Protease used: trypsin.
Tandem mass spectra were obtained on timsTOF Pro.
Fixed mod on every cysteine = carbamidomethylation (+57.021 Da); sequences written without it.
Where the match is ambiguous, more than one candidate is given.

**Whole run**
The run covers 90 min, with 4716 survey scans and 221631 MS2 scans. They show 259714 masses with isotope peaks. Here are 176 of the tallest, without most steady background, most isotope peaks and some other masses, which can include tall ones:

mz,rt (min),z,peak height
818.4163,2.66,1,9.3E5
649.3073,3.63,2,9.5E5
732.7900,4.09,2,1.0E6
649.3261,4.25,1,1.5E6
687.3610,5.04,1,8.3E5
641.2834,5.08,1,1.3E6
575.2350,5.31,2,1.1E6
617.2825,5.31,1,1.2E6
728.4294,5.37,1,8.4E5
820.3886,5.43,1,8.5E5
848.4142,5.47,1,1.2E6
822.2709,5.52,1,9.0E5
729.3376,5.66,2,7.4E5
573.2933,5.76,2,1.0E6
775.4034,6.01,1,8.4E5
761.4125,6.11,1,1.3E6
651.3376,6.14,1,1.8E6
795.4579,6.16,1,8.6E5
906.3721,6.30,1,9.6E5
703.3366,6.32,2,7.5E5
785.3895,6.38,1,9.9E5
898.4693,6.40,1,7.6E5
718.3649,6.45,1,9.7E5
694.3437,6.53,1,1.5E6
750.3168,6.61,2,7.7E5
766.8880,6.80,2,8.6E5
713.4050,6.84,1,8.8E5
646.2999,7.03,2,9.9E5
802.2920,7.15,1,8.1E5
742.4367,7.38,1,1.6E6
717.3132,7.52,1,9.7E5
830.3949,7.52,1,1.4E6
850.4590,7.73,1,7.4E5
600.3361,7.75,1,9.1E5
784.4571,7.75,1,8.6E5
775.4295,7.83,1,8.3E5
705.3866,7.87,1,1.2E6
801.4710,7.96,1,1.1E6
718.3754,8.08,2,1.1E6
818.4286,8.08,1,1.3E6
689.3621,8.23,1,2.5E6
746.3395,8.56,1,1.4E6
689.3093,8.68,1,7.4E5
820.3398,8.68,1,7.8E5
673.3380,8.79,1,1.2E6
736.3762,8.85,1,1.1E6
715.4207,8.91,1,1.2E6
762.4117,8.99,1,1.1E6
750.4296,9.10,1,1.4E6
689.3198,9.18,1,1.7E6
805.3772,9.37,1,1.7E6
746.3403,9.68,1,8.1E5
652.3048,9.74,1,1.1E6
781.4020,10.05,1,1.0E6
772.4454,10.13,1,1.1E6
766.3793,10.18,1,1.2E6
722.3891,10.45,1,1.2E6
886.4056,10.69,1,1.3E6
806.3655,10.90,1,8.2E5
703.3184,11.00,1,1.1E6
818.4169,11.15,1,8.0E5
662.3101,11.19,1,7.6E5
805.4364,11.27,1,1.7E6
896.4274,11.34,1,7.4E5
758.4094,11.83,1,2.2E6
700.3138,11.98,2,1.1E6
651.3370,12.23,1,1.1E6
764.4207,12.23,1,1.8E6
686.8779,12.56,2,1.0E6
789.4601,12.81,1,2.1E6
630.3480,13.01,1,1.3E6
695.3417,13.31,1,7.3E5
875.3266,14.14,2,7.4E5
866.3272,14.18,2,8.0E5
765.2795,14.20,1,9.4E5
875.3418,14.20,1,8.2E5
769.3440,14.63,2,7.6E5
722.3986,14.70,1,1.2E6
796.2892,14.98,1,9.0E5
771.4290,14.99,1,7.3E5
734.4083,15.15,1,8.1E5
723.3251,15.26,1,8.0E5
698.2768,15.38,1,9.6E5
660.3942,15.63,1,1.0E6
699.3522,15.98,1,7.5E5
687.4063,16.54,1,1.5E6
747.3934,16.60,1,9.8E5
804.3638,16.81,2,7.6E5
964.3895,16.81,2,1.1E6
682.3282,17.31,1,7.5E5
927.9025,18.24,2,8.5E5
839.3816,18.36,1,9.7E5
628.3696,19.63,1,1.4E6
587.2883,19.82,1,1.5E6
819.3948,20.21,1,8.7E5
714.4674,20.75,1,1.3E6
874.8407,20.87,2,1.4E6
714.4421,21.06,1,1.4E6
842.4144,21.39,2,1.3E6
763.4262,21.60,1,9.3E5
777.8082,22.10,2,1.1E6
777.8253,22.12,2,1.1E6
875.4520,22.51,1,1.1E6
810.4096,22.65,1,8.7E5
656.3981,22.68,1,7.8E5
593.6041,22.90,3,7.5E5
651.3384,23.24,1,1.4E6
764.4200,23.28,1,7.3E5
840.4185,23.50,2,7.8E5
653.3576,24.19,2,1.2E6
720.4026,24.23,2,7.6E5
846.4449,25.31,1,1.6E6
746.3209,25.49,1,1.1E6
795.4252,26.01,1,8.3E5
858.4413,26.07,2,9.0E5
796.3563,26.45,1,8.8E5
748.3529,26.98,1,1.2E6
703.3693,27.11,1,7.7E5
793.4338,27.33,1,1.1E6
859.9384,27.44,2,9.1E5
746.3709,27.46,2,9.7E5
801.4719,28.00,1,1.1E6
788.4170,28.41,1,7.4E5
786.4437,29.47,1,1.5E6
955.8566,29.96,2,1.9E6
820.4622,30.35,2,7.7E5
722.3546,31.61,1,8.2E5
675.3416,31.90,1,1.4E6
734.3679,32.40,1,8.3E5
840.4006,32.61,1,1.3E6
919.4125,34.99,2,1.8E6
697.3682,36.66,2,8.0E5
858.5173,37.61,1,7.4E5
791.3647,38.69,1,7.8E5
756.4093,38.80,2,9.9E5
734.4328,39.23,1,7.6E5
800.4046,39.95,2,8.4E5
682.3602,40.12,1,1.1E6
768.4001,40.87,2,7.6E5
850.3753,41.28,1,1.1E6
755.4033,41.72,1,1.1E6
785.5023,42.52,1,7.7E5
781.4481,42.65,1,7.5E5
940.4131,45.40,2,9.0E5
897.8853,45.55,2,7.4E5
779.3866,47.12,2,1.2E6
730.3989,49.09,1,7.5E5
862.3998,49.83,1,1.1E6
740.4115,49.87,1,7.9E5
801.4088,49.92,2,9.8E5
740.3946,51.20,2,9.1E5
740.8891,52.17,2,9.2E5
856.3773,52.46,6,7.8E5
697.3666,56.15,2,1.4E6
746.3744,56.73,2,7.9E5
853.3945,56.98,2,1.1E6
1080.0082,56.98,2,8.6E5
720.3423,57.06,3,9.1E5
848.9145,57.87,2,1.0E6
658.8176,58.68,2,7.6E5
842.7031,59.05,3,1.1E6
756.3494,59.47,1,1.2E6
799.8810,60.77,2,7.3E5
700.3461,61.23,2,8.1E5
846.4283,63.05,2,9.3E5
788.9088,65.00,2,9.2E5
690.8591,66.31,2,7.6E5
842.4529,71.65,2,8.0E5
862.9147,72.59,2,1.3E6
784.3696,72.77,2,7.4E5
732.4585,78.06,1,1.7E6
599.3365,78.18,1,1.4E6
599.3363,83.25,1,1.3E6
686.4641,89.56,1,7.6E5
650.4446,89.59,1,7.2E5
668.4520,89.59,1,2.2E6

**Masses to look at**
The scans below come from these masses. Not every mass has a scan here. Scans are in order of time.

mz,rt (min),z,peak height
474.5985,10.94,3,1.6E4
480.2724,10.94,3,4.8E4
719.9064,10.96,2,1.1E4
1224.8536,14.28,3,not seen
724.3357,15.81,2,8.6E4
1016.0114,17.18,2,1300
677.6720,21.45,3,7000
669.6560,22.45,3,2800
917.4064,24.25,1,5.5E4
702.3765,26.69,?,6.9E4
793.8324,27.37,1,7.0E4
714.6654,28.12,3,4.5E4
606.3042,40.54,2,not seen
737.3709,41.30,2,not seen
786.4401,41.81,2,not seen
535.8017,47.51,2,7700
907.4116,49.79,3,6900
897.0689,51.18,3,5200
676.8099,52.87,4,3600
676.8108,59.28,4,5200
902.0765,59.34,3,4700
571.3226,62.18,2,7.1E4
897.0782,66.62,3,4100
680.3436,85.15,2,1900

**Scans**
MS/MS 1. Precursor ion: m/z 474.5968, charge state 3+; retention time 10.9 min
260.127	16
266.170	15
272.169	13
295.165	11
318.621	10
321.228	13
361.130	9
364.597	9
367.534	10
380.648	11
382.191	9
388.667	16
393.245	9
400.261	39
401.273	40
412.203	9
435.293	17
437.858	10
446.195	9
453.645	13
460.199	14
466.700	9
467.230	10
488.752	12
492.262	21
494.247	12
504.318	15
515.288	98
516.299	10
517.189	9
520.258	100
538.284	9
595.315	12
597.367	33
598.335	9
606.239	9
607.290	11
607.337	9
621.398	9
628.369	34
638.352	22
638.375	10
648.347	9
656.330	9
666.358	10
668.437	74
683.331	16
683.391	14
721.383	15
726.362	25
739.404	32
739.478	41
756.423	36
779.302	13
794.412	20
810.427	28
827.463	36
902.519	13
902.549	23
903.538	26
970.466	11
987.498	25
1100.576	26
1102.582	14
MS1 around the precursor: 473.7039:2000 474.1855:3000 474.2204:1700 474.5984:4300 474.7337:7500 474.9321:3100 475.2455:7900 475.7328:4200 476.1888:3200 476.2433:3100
Top candidate: no peptide assigned

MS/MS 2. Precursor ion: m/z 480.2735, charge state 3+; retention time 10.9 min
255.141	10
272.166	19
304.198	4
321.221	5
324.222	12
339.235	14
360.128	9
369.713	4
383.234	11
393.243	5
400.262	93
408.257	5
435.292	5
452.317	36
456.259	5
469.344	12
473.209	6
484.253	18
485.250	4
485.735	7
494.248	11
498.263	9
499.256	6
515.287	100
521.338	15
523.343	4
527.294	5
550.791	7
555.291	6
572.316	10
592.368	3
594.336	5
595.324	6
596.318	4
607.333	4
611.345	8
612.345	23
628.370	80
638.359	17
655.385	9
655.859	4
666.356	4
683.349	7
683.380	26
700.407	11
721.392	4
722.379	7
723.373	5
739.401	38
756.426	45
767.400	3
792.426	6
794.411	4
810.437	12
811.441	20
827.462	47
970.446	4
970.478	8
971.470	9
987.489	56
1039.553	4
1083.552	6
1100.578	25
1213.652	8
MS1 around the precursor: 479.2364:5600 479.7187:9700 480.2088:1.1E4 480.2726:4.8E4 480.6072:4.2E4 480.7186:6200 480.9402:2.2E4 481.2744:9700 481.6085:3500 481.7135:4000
Top candidate: KPLLCAQIDKPR
Assignment confidence: 0.99
Assignments: 255.141 is y2-NH3+, 272.166 is y2+, 321.221 is b3-H2O+, 324.222 is int. PLL, 339.235 is b3+, 360.128 is int. CAQ, 369.713 is y6-H2O++, 383.234 is y3-NH3+, 400.262 is y3+, 435.292 is b4-NH3+, 452.317 is b4+, 473.209 is int. LCAQ, 484.253 is int. PLLC, 485.250 is y8-H2O++, 485.735 is y8-NH3++, 494.248 is y8++, 498.263 is y4-NH3+, 515.287 is y4+, 550.791 is y9++, 555.291 is int. PLLCA, 594.336 is b5-H2O+, 595.324 is b5-NH3+, 607.333 is y10++, 611.345 is y5-NH3+, 612.345 is b5+, 628.370 is y5+, 655.385 is a6+, 655.859 is y11++, 666.356 is b6-NH3+, 683.349 is int. PLLCAQ, 683.380 is b6+, 739.401 is y6-NH3+, 756.426 is y6+, 794.411 is b7-NH3+, 810.437 is y7-NH3+, 811.441 is b7+, 827.462 is y7+, 987.489 is y8+, 1039.553 is b9+, 1083.552 is y9-NH3+, 1100.578 is y9+, 1213.652 is y10+

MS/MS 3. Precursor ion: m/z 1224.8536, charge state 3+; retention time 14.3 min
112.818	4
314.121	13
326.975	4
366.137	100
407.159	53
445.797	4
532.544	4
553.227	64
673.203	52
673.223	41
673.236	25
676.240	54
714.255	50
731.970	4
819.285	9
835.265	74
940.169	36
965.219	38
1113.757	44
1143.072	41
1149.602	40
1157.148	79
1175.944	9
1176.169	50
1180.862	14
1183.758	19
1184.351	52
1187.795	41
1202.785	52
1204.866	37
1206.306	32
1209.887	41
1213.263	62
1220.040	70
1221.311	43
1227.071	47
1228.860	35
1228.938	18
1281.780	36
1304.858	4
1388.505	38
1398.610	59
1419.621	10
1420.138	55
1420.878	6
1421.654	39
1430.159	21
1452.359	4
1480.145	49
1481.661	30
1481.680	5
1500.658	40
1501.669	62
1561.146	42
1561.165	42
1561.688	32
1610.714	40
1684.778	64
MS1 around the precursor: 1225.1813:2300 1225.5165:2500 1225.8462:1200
Top candidate: unidentified

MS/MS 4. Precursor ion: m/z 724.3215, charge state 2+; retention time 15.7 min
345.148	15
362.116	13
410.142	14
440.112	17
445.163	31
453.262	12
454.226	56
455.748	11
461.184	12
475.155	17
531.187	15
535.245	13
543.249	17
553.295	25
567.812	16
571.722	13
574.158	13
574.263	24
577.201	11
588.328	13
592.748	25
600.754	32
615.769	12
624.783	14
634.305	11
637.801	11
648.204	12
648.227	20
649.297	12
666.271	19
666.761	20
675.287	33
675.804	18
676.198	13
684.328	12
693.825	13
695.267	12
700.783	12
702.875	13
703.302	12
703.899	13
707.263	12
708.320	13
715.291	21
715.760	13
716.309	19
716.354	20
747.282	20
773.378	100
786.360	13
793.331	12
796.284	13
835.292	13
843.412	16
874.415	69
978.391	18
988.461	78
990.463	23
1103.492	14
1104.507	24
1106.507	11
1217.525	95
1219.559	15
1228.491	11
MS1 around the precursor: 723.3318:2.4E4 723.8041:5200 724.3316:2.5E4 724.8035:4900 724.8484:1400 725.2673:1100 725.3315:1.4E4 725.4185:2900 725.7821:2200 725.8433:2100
Top candidate: VMNDNTGYVSGYK
Assignment confidence: 0.99
Assignments: 445.163 is int. NDNT, 454.226 is y4+, 475.155 is int. MNDN, 543.249 is y10-H2O++, 553.295 is y5+, 600.754 is y11-NH3++, 666.271 is y12-NH3++, 716.354 is y6+, 773.378 is y7+, 874.415 is y8+, 988.461 is y9+, 1103.492 is y10+, 1217.525 is y11+

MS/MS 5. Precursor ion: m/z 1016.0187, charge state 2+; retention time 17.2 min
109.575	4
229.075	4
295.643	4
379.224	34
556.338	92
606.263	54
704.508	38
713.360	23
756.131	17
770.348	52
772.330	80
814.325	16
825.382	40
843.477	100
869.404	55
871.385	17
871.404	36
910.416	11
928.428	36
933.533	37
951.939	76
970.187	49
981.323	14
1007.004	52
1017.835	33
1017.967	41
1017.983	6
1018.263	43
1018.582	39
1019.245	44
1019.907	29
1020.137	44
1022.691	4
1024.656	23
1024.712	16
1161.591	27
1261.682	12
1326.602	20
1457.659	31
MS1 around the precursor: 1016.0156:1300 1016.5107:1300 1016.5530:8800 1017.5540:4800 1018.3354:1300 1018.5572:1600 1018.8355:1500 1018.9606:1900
Top candidate: VPVEESETGPYSSIPSKPK
Assignment confidence: 0.90
Assignments: 556.338 is y5+, 770.348 is b7+, 843.477 is y8+, 871.404 is b8+, 910.416 is b9-H2O+, 928.428 is b9+, 1007.004 is p-H2O++, 1261.682 is y12+, 1457.659 is b14-H2O+

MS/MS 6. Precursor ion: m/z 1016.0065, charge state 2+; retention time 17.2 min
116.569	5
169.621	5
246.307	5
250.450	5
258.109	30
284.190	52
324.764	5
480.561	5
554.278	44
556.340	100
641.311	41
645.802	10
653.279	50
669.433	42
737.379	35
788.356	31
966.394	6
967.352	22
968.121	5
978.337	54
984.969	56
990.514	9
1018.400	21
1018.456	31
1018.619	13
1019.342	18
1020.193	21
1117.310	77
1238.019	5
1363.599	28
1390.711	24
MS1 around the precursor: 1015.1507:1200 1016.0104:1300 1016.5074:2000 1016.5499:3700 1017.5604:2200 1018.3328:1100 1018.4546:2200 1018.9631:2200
Top candidate: VPVEESETGPYSSIPSKPK
Assignment confidence: 0.60
Assignments: 554.278 is b5+, 556.340 is y5+, 641.311 is b6+, 1390.711 is y13+

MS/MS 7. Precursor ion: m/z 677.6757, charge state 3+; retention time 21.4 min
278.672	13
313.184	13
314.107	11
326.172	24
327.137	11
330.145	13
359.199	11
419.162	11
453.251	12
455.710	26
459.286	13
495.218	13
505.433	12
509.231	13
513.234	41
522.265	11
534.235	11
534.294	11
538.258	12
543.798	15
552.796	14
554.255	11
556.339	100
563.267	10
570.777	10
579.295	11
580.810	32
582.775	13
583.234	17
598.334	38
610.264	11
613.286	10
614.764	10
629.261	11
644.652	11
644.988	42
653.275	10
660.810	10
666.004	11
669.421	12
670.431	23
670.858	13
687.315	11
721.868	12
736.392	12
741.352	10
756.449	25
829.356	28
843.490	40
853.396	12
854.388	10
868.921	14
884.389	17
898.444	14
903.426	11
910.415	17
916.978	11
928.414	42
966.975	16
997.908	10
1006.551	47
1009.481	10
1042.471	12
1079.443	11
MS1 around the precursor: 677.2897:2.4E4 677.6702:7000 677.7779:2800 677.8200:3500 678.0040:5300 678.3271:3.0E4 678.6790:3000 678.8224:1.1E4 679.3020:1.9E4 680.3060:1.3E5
Same neutral mass as scan 5, in a different charge state, but 4 min later. Recurring here: scan 5's b9+, y5+ and y8+.
Top candidate: VPVEESETGPYSSIPSKPK
Assignment confidence: 0.90
Assignments: 278.672 is y5++, 313.184 is int. PSK, 459.286 is y4+, 556.339 is y5+, 580.810 is y11++, 644.652 is y18+++, 669.421 is y6+, 756.449 is y7+, 843.490 is y8+, 910.415 is b9-H2O+, 928.414 is b9+, 1006.551 is y9+

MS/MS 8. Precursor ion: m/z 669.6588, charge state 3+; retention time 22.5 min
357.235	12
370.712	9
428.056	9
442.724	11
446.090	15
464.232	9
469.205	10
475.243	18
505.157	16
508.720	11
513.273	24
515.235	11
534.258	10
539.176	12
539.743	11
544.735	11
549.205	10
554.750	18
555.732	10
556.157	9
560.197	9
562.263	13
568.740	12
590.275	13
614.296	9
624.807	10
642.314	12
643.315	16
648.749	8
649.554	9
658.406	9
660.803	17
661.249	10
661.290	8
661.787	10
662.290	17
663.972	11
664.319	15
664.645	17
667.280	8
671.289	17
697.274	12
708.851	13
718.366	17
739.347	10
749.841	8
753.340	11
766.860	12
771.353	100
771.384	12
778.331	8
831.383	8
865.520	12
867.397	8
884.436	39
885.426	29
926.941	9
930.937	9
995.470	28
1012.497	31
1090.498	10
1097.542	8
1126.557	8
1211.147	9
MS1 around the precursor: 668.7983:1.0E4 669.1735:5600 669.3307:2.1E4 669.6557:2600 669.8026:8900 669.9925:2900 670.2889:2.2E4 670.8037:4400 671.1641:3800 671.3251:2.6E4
Top candidate: RNLEEEIQNYKDEAQK
Assignment confidence: 0.99
Assignments: 442.724 is b7++, 475.243 is y4+, 513.273 is b4+, 562.263 is y9++, 590.275 is y5+, 642.314 is b5+, 663.972 is p-NH3+++, 718.366 is y6+, 739.347 is y12-NH3++, 753.340 is b6-H2O+, 766.860 is b12++, 771.353 is b6+, 831.383 is b13++, 867.397 is b7-NH3+, 884.436 is b7+, 930.937 is b15++, 995.470 is y8+, 1012.497 is b8+, 1126.557 is b9+

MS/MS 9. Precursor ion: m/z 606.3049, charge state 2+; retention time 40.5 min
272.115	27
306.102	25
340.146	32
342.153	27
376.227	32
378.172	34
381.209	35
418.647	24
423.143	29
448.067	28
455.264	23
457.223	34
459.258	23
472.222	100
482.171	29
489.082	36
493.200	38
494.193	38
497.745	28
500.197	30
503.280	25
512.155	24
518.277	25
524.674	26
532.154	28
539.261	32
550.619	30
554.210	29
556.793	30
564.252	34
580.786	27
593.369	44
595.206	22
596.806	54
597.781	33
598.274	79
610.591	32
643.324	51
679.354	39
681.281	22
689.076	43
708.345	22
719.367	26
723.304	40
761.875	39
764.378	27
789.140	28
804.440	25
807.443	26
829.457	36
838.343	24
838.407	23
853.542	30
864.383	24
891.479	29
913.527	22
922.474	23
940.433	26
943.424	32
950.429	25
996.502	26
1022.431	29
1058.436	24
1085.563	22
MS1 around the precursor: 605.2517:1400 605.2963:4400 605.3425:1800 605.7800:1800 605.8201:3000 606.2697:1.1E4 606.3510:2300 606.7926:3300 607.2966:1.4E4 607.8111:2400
Top candidate: TSTDVDIVFSK
Assignment confidence: 0.40
Assignments: 381.209 is y3+, 593.369 is y5+, 922.474 is y8+

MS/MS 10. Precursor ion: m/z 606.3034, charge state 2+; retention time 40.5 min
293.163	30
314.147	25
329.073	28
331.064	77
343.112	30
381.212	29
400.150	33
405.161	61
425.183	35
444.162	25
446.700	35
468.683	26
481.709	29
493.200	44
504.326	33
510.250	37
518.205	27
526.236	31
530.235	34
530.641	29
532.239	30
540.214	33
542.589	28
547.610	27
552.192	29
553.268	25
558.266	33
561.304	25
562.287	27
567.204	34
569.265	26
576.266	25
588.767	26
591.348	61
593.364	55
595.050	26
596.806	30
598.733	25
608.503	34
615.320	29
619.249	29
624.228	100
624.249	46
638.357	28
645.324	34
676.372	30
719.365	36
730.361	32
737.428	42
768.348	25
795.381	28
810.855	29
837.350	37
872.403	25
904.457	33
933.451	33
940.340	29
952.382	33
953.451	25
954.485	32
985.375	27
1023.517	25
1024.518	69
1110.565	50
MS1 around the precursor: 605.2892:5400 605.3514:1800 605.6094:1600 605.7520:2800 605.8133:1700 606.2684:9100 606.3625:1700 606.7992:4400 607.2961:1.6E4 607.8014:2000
Top candidate: TSTDVDIVFSK
Assignment confidence: 0.65
Assignments: 381.212 is y3+, 405.161 is b4+, 593.364 is y5+, 619.249 is b6+, 1110.565 is y10+

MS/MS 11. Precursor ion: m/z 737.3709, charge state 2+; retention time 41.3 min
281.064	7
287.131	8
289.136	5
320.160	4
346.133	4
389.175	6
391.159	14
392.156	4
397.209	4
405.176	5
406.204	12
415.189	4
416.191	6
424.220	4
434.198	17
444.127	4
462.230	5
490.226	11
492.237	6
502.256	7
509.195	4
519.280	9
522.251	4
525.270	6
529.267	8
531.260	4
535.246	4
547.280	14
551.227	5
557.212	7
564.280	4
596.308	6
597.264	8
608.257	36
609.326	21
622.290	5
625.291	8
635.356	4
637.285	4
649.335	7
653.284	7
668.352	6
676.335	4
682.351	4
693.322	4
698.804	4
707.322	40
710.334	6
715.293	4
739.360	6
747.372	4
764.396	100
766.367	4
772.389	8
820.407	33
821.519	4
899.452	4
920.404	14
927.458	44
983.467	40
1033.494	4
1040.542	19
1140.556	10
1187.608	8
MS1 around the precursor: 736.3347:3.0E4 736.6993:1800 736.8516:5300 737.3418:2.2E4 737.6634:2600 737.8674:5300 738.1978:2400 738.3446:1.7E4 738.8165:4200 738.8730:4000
Top candidate: SAQFLYPAAQLQH
Assignment confidence: 0.99
Assignments: 287.131 is b3+, 406.204 is a4+, 416.191 is b4-H2O+, 424.220 is int. FLY, 434.198 is b4+, 525.270 is y4+, 529.267 is b5-H2O+, 547.280 is b5+, 596.308 is y5+, 609.326 is int. PAAQLQ, 693.322 is b6-NH3+, 747.372 is y7-NH3+, 764.396 is y7+, 927.458 is y8+, 1040.542 is y9+, 1187.608 is y10+

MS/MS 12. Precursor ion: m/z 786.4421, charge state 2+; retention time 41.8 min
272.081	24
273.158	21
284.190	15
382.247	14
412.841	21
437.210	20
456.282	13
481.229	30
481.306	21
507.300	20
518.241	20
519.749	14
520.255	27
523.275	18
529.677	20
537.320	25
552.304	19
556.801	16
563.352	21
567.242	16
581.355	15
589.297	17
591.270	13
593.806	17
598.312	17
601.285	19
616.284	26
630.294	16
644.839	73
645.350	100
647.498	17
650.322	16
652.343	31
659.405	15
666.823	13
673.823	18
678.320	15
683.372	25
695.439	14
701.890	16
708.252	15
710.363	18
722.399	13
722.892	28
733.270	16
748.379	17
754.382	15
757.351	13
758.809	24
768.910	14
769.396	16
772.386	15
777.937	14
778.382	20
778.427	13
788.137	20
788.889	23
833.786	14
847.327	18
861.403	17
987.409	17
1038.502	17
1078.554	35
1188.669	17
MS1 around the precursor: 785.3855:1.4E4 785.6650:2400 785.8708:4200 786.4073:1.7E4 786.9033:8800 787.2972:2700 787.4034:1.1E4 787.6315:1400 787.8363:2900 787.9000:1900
Top candidate: GIIPISLPEDHRPK
Assignment confidence: 0.55
Assignments: 537.320 is y4+, 563.352 is b6-H2O+, 581.355 is b6+, 652.343 is y5+, 777.937 is p-NH3++, 1078.554 is y9+

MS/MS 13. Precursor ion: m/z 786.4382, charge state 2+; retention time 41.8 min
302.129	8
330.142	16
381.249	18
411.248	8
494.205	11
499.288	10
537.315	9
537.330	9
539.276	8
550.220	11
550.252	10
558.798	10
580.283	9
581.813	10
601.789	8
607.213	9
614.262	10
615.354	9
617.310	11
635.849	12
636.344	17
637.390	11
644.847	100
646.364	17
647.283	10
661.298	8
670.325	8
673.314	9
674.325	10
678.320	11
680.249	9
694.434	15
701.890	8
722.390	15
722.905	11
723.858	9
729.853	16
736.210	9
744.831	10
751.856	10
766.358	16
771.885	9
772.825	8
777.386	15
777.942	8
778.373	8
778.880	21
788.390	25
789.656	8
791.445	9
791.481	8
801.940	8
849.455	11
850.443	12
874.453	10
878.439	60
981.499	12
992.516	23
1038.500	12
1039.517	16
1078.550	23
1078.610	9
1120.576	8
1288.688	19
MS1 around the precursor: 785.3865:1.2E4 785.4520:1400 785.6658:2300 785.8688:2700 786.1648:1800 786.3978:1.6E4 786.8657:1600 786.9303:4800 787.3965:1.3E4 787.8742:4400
Top candidate: GIIPISLPEDHRPK
Assignment confidence: 0.80
Assignments: 381.249 is b4+, 537.315 is y4+, 635.849 is y11-H2O++, 636.344 is y11-NH3++, 644.847 is y11++, 694.434 is b7+, 878.439 is y7+, 1078.550 is y9+, 1288.688 is y11+

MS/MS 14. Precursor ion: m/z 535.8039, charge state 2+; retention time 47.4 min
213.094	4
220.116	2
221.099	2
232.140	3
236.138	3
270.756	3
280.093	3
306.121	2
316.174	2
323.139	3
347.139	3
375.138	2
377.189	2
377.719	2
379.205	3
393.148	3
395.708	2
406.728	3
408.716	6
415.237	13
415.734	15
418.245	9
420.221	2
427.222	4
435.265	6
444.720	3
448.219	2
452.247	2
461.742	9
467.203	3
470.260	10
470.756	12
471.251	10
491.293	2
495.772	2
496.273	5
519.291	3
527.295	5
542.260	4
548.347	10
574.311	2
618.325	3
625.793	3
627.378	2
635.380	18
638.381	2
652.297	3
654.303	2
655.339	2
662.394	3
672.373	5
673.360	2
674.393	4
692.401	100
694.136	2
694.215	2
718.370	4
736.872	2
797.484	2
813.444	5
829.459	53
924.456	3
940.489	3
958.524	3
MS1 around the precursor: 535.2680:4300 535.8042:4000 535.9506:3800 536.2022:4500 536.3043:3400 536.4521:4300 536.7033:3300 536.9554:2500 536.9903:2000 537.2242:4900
Top candidate: LQHGSLFLR
Assignment confidence: 0.99
Assignments: 379.205 is b3+, 415.237 is y7++, 418.245 is y3-NH3+, 435.265 is y3+, 470.260 is y8-H2O++, 527.295 is p-NH3++, 548.347 is y4+, 618.325 is b6-H2O+, 635.380 is y5+, 674.393 is y6-H2O+, 692.401 is y6+, 829.459 is y7+, 940.489 is y8-NH3+

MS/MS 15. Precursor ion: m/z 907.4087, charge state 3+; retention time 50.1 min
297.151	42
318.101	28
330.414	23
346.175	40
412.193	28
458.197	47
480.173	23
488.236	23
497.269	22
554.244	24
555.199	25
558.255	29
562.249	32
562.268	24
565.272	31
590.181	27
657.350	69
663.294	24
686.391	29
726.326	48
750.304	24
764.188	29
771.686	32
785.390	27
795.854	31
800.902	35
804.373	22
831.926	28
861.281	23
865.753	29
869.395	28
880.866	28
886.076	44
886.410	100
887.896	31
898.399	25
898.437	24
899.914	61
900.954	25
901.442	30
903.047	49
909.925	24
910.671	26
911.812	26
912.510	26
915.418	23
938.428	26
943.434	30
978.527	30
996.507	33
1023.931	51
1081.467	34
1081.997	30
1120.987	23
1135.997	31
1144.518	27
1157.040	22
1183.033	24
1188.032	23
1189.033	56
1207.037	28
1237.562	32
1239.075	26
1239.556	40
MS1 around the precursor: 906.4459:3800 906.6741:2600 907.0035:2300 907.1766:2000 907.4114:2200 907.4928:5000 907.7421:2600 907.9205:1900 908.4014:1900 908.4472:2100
Top candidate: M[Oxidation]VVSQIDGHMSGQMVEHLMNSVM[Oxidation]K
Assignment confidence: 0.35
Also possible: M[Oxidation]VVSQIDGHMSGQMVEHLM[Oxidation]NSVMK - 0.30; M[Oxidation]VVSQIDGHMSGQM[Oxidation]VEHLMNSVMK - 0.15; M[Oxidation]VVSQIDGHM[Oxidation]SGQMVEHLMNSVMK - 0.05
These differ only in where the modification sits.
Assignments for the first candidate: 346.175 is b3+, 488.236 is y8++, 497.269 is b5-CH4SO+, 750.304 is b14-H2O++, 869.395 is y15++, 886.076 is p-CH4SO+++, 886.410 is p-CH4SO+++ isotope, 1023.931 is y18++, 1120.987 is b20++, 1135.997 is y20-NH3++, 1144.518 is y20++, 1188.032 is y21++, 1237.562 is y22++

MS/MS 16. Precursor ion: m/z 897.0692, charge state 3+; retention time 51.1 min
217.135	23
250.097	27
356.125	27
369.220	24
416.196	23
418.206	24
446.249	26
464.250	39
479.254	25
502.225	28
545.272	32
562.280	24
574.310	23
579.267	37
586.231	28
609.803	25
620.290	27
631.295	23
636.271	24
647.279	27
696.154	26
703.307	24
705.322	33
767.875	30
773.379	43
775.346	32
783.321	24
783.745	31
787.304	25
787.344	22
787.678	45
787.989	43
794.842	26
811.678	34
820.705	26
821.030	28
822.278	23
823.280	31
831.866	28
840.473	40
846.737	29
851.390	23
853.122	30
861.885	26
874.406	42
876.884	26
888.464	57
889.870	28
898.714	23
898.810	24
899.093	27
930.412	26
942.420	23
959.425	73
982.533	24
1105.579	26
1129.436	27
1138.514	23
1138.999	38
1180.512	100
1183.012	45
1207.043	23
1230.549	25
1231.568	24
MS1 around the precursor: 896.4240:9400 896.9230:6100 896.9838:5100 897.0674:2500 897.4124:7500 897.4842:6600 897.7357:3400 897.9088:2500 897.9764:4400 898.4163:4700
Top candidate: MVVSQIDGHMSGQMVEHLMN[Deamidated]SVMK
Assignment confidence: 0.40
Assignments: 464.250 is y4+, 545.272 is b5+, 773.379 is b7+, 787.344 is y21+++, 787.678 is y21+++ isotope, 861.885 is y15++, 930.412 is y16++, 1180.512 is y21++

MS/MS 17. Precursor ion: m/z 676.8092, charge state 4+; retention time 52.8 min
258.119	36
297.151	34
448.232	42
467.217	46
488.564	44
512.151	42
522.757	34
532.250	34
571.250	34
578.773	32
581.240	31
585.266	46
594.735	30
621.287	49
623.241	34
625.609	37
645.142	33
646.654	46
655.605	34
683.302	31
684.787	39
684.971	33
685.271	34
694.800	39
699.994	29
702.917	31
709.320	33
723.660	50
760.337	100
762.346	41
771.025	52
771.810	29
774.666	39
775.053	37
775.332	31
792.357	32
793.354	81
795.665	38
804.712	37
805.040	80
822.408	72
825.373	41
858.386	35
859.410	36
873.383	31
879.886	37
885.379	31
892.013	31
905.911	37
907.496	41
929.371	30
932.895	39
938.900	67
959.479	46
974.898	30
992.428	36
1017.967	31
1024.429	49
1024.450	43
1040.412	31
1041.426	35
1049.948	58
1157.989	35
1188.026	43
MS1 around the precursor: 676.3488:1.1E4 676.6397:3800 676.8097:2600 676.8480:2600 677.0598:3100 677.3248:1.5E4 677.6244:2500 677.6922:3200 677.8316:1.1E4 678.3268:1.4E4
Top candidate: MVVSQIDGHMSGQM[Oxidation]VEHLMNSVMK
Assignment confidence: 0.35
Also possible: MVVSQIDGHM[Oxidation]SGQMVEHLMNSVMK - 0.20
These differ only in where the modification sits.
Assignments for the first candidate: 625.609 is y16+++, 709.320 is y6+, 760.337 is y13++, 792.357 is y21+++, 822.408 is y7+, 825.373 is y22+++, 858.386 is y23+++, 873.383 is b16++, 932.895 is b17-H2O++, 959.479 is y8+, 1188.026 is y21++

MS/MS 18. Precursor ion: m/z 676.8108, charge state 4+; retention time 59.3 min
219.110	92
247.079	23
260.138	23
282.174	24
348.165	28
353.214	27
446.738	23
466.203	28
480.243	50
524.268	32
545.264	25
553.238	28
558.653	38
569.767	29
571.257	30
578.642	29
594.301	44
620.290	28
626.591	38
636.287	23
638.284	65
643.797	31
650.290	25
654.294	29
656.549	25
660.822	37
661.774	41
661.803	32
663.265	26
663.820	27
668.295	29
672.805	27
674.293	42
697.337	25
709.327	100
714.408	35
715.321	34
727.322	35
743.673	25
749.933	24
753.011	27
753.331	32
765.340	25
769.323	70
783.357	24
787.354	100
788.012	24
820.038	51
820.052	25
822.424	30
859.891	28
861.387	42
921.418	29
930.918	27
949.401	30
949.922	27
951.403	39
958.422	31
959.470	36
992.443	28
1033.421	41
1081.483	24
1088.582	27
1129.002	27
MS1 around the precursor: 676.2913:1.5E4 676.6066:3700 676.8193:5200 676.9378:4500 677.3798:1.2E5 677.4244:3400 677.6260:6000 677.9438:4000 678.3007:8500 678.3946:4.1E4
Top candidate: M[Oxidation]VVSQIDGHMSGQMVEHLMNSVMK
Assignment confidence: 0.35
Also possible: MVVSQIDGHMSGQM[Oxidation]VEHLMNSVMK - 0.30; MVVSQIDGHM[Oxidation]SGQMVEHLMNSVMK - 0.25
These differ only in where the modification sits.
Assignments for the first candidate: 480.243 is y8++, 594.301 is y10++, 620.290 is y16+++, 709.327 is y6+, 715.321 is y19+++, 787.354 is y14-NH3++, 820.052 is y22+++, 822.424 is y7+, 861.387 is y15++, 921.418 is y16-NH3++, 949.922 is y17-NH3++, 958.422 is y17++, 959.470 is y8+

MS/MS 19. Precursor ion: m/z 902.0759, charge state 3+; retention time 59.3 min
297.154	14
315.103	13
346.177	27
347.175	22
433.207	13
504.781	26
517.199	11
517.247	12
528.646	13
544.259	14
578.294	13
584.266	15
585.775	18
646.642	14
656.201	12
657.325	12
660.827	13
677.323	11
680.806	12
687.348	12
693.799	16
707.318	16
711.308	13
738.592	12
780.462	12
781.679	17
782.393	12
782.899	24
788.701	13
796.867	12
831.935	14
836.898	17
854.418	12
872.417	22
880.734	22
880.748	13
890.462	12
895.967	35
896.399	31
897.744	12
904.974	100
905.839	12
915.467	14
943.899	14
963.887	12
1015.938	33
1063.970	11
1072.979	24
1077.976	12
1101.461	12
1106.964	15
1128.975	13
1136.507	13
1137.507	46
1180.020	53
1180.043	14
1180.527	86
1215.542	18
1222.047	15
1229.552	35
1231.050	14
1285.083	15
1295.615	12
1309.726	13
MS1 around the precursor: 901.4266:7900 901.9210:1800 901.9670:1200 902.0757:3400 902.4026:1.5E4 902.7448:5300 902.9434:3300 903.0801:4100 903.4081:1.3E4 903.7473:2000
Top candidate: M[Oxidation]VVSQIDGHMSGQMVEHLMNSVMK
Assignment confidence: 0.90
Assignments: 346.177 is b3+, 433.207 is b4+, 578.294 is y5+, 585.775 is y10-NH3++, 657.325 is b6-NH3+, 693.799 is b13++, 782.393 is b8-CH4SO+, 880.748 is p-CH4SO+++, 896.399 is p-NH3+++, 1015.938 is y18++, 1063.970 is b19++, 1136.507 is y20++, 1180.043 is y21++, 1229.552 is y22++

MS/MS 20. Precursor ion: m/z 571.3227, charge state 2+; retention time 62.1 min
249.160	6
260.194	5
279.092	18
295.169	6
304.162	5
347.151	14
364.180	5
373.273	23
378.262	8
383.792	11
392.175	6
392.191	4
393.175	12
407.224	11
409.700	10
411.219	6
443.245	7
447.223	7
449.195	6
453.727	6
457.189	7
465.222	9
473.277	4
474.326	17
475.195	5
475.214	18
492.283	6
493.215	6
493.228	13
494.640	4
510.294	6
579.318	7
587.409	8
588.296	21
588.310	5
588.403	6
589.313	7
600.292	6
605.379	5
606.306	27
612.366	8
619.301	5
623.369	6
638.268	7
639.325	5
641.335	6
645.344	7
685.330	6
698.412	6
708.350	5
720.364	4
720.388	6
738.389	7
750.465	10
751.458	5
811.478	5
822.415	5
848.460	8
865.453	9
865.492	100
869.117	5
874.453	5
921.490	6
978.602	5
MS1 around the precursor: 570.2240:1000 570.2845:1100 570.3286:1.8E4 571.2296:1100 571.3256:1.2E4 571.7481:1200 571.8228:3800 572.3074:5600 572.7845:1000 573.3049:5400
Top candidate: YIDYLTLLK
Assignment confidence: 0.99
Assignments: 249.160 is a2+, 260.194 is y2+, 364.180 is a3+, 373.273 is y3+, 392.175 is b3+, 474.326 is y4+, 493.228 is int. DYLT, 587.409 is y5+, 750.465 is y6+, 848.460 is y7-NH3+, 865.492 is y7+, 978.602 is y8+

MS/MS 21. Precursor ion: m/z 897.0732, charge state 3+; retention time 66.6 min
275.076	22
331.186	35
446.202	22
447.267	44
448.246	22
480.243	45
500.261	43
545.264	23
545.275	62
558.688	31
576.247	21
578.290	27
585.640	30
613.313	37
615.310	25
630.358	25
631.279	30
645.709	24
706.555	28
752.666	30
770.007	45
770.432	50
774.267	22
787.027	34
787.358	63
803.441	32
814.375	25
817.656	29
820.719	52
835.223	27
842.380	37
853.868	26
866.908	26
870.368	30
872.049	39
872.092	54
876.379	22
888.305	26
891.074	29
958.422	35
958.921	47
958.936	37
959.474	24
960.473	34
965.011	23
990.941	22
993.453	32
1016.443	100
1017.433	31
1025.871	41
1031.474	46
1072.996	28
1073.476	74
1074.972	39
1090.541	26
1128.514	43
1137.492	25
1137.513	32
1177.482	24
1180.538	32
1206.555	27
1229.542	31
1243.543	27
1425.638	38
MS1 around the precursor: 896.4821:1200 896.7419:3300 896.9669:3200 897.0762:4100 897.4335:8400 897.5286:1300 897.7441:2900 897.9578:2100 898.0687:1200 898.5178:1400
Top candidate: MVVSQIDGHMSGQ[Deamidated]MVEHLMNSVMK
Assignment confidence: 0.40
Assignments: 480.243 is y8++, 545.275 is b5+, 578.290 is y5+, 787.358 is y14-H2O++, 891.074 is p-H2O+++, 958.921 is y17++, 959.474 is y8+, 990.941 is b18++, 1016.443 is y18++, 1072.996 is y19++, 1128.514 is y20-NH3++, 1180.538 is y21++, 1206.555 is b22++

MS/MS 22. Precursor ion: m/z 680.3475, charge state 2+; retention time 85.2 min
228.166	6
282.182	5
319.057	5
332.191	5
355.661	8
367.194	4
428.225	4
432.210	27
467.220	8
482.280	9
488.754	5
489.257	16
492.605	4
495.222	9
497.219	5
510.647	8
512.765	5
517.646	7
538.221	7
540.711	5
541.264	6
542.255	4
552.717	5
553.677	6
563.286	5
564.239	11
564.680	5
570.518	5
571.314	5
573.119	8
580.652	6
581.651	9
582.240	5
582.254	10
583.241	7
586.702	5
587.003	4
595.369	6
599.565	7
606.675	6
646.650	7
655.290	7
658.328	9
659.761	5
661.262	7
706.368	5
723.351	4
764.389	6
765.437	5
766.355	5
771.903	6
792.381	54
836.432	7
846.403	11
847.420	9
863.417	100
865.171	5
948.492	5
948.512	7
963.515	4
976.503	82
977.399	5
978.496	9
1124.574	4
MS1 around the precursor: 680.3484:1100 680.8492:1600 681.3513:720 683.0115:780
Top candidate: HDELSPLALFAF
Assignment confidence: 0.35
Assignments: 332.191 is int. ALF, 432.210 is b8++, 467.220 is a4+, 488.754 is b9++, 495.222 is b4+, 564.239 is b5-H2O+, 582.254 is b5+, 764.389 is a7+, 792.381 is b7+, 863.417 is b8+, 948.512 is a9+, 976.503 is b9+

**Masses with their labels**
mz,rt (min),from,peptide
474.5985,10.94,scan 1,unknown
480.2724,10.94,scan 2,KPLLCAQIDKPR
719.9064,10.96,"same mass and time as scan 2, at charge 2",KPLLCAQIDKPR
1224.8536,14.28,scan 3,unknown
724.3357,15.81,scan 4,VMNDNTGYVSGYK
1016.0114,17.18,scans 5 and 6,VPVEESETGPYSSIPSKPK
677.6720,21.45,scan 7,VPVEESETGPYSSIPSKPK
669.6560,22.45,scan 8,RNLEEEIQNYKDEAQK
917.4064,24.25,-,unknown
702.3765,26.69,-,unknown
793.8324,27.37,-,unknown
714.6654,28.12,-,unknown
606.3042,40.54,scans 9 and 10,TSTDVDIVFSK (uncertain)
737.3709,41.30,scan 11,SAQFLYPAAQLQH
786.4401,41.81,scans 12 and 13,GIIPISLPEDHRPK (uncertain)
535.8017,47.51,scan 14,LQHGSLFLR
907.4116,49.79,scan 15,M[Oxidation]VVSQIDGHMSGQMVEHLMNSVM[Oxidation]K (site uncertain)
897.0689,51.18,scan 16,MVVSQIDGHMSGQMVEHLMN[Deamidated]SVMK (only a guess)
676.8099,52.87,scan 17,MVVSQIDGHMSGQM[Oxidation]VEHLMNSVMK (only a guess)
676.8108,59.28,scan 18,M[Oxidation]VVSQIDGHMSGQMVEHLMNSVMK (site uncertain)
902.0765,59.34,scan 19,M[Oxidation]VVSQIDGHMSGQMVEHLMNSVMK
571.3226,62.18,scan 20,YIDYLTLLK
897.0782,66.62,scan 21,MVVSQIDGHMSGQ[Deamidated]MVEHLMNSVMK (only a guess)
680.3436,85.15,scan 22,HDELSPLALFAF (only a guess)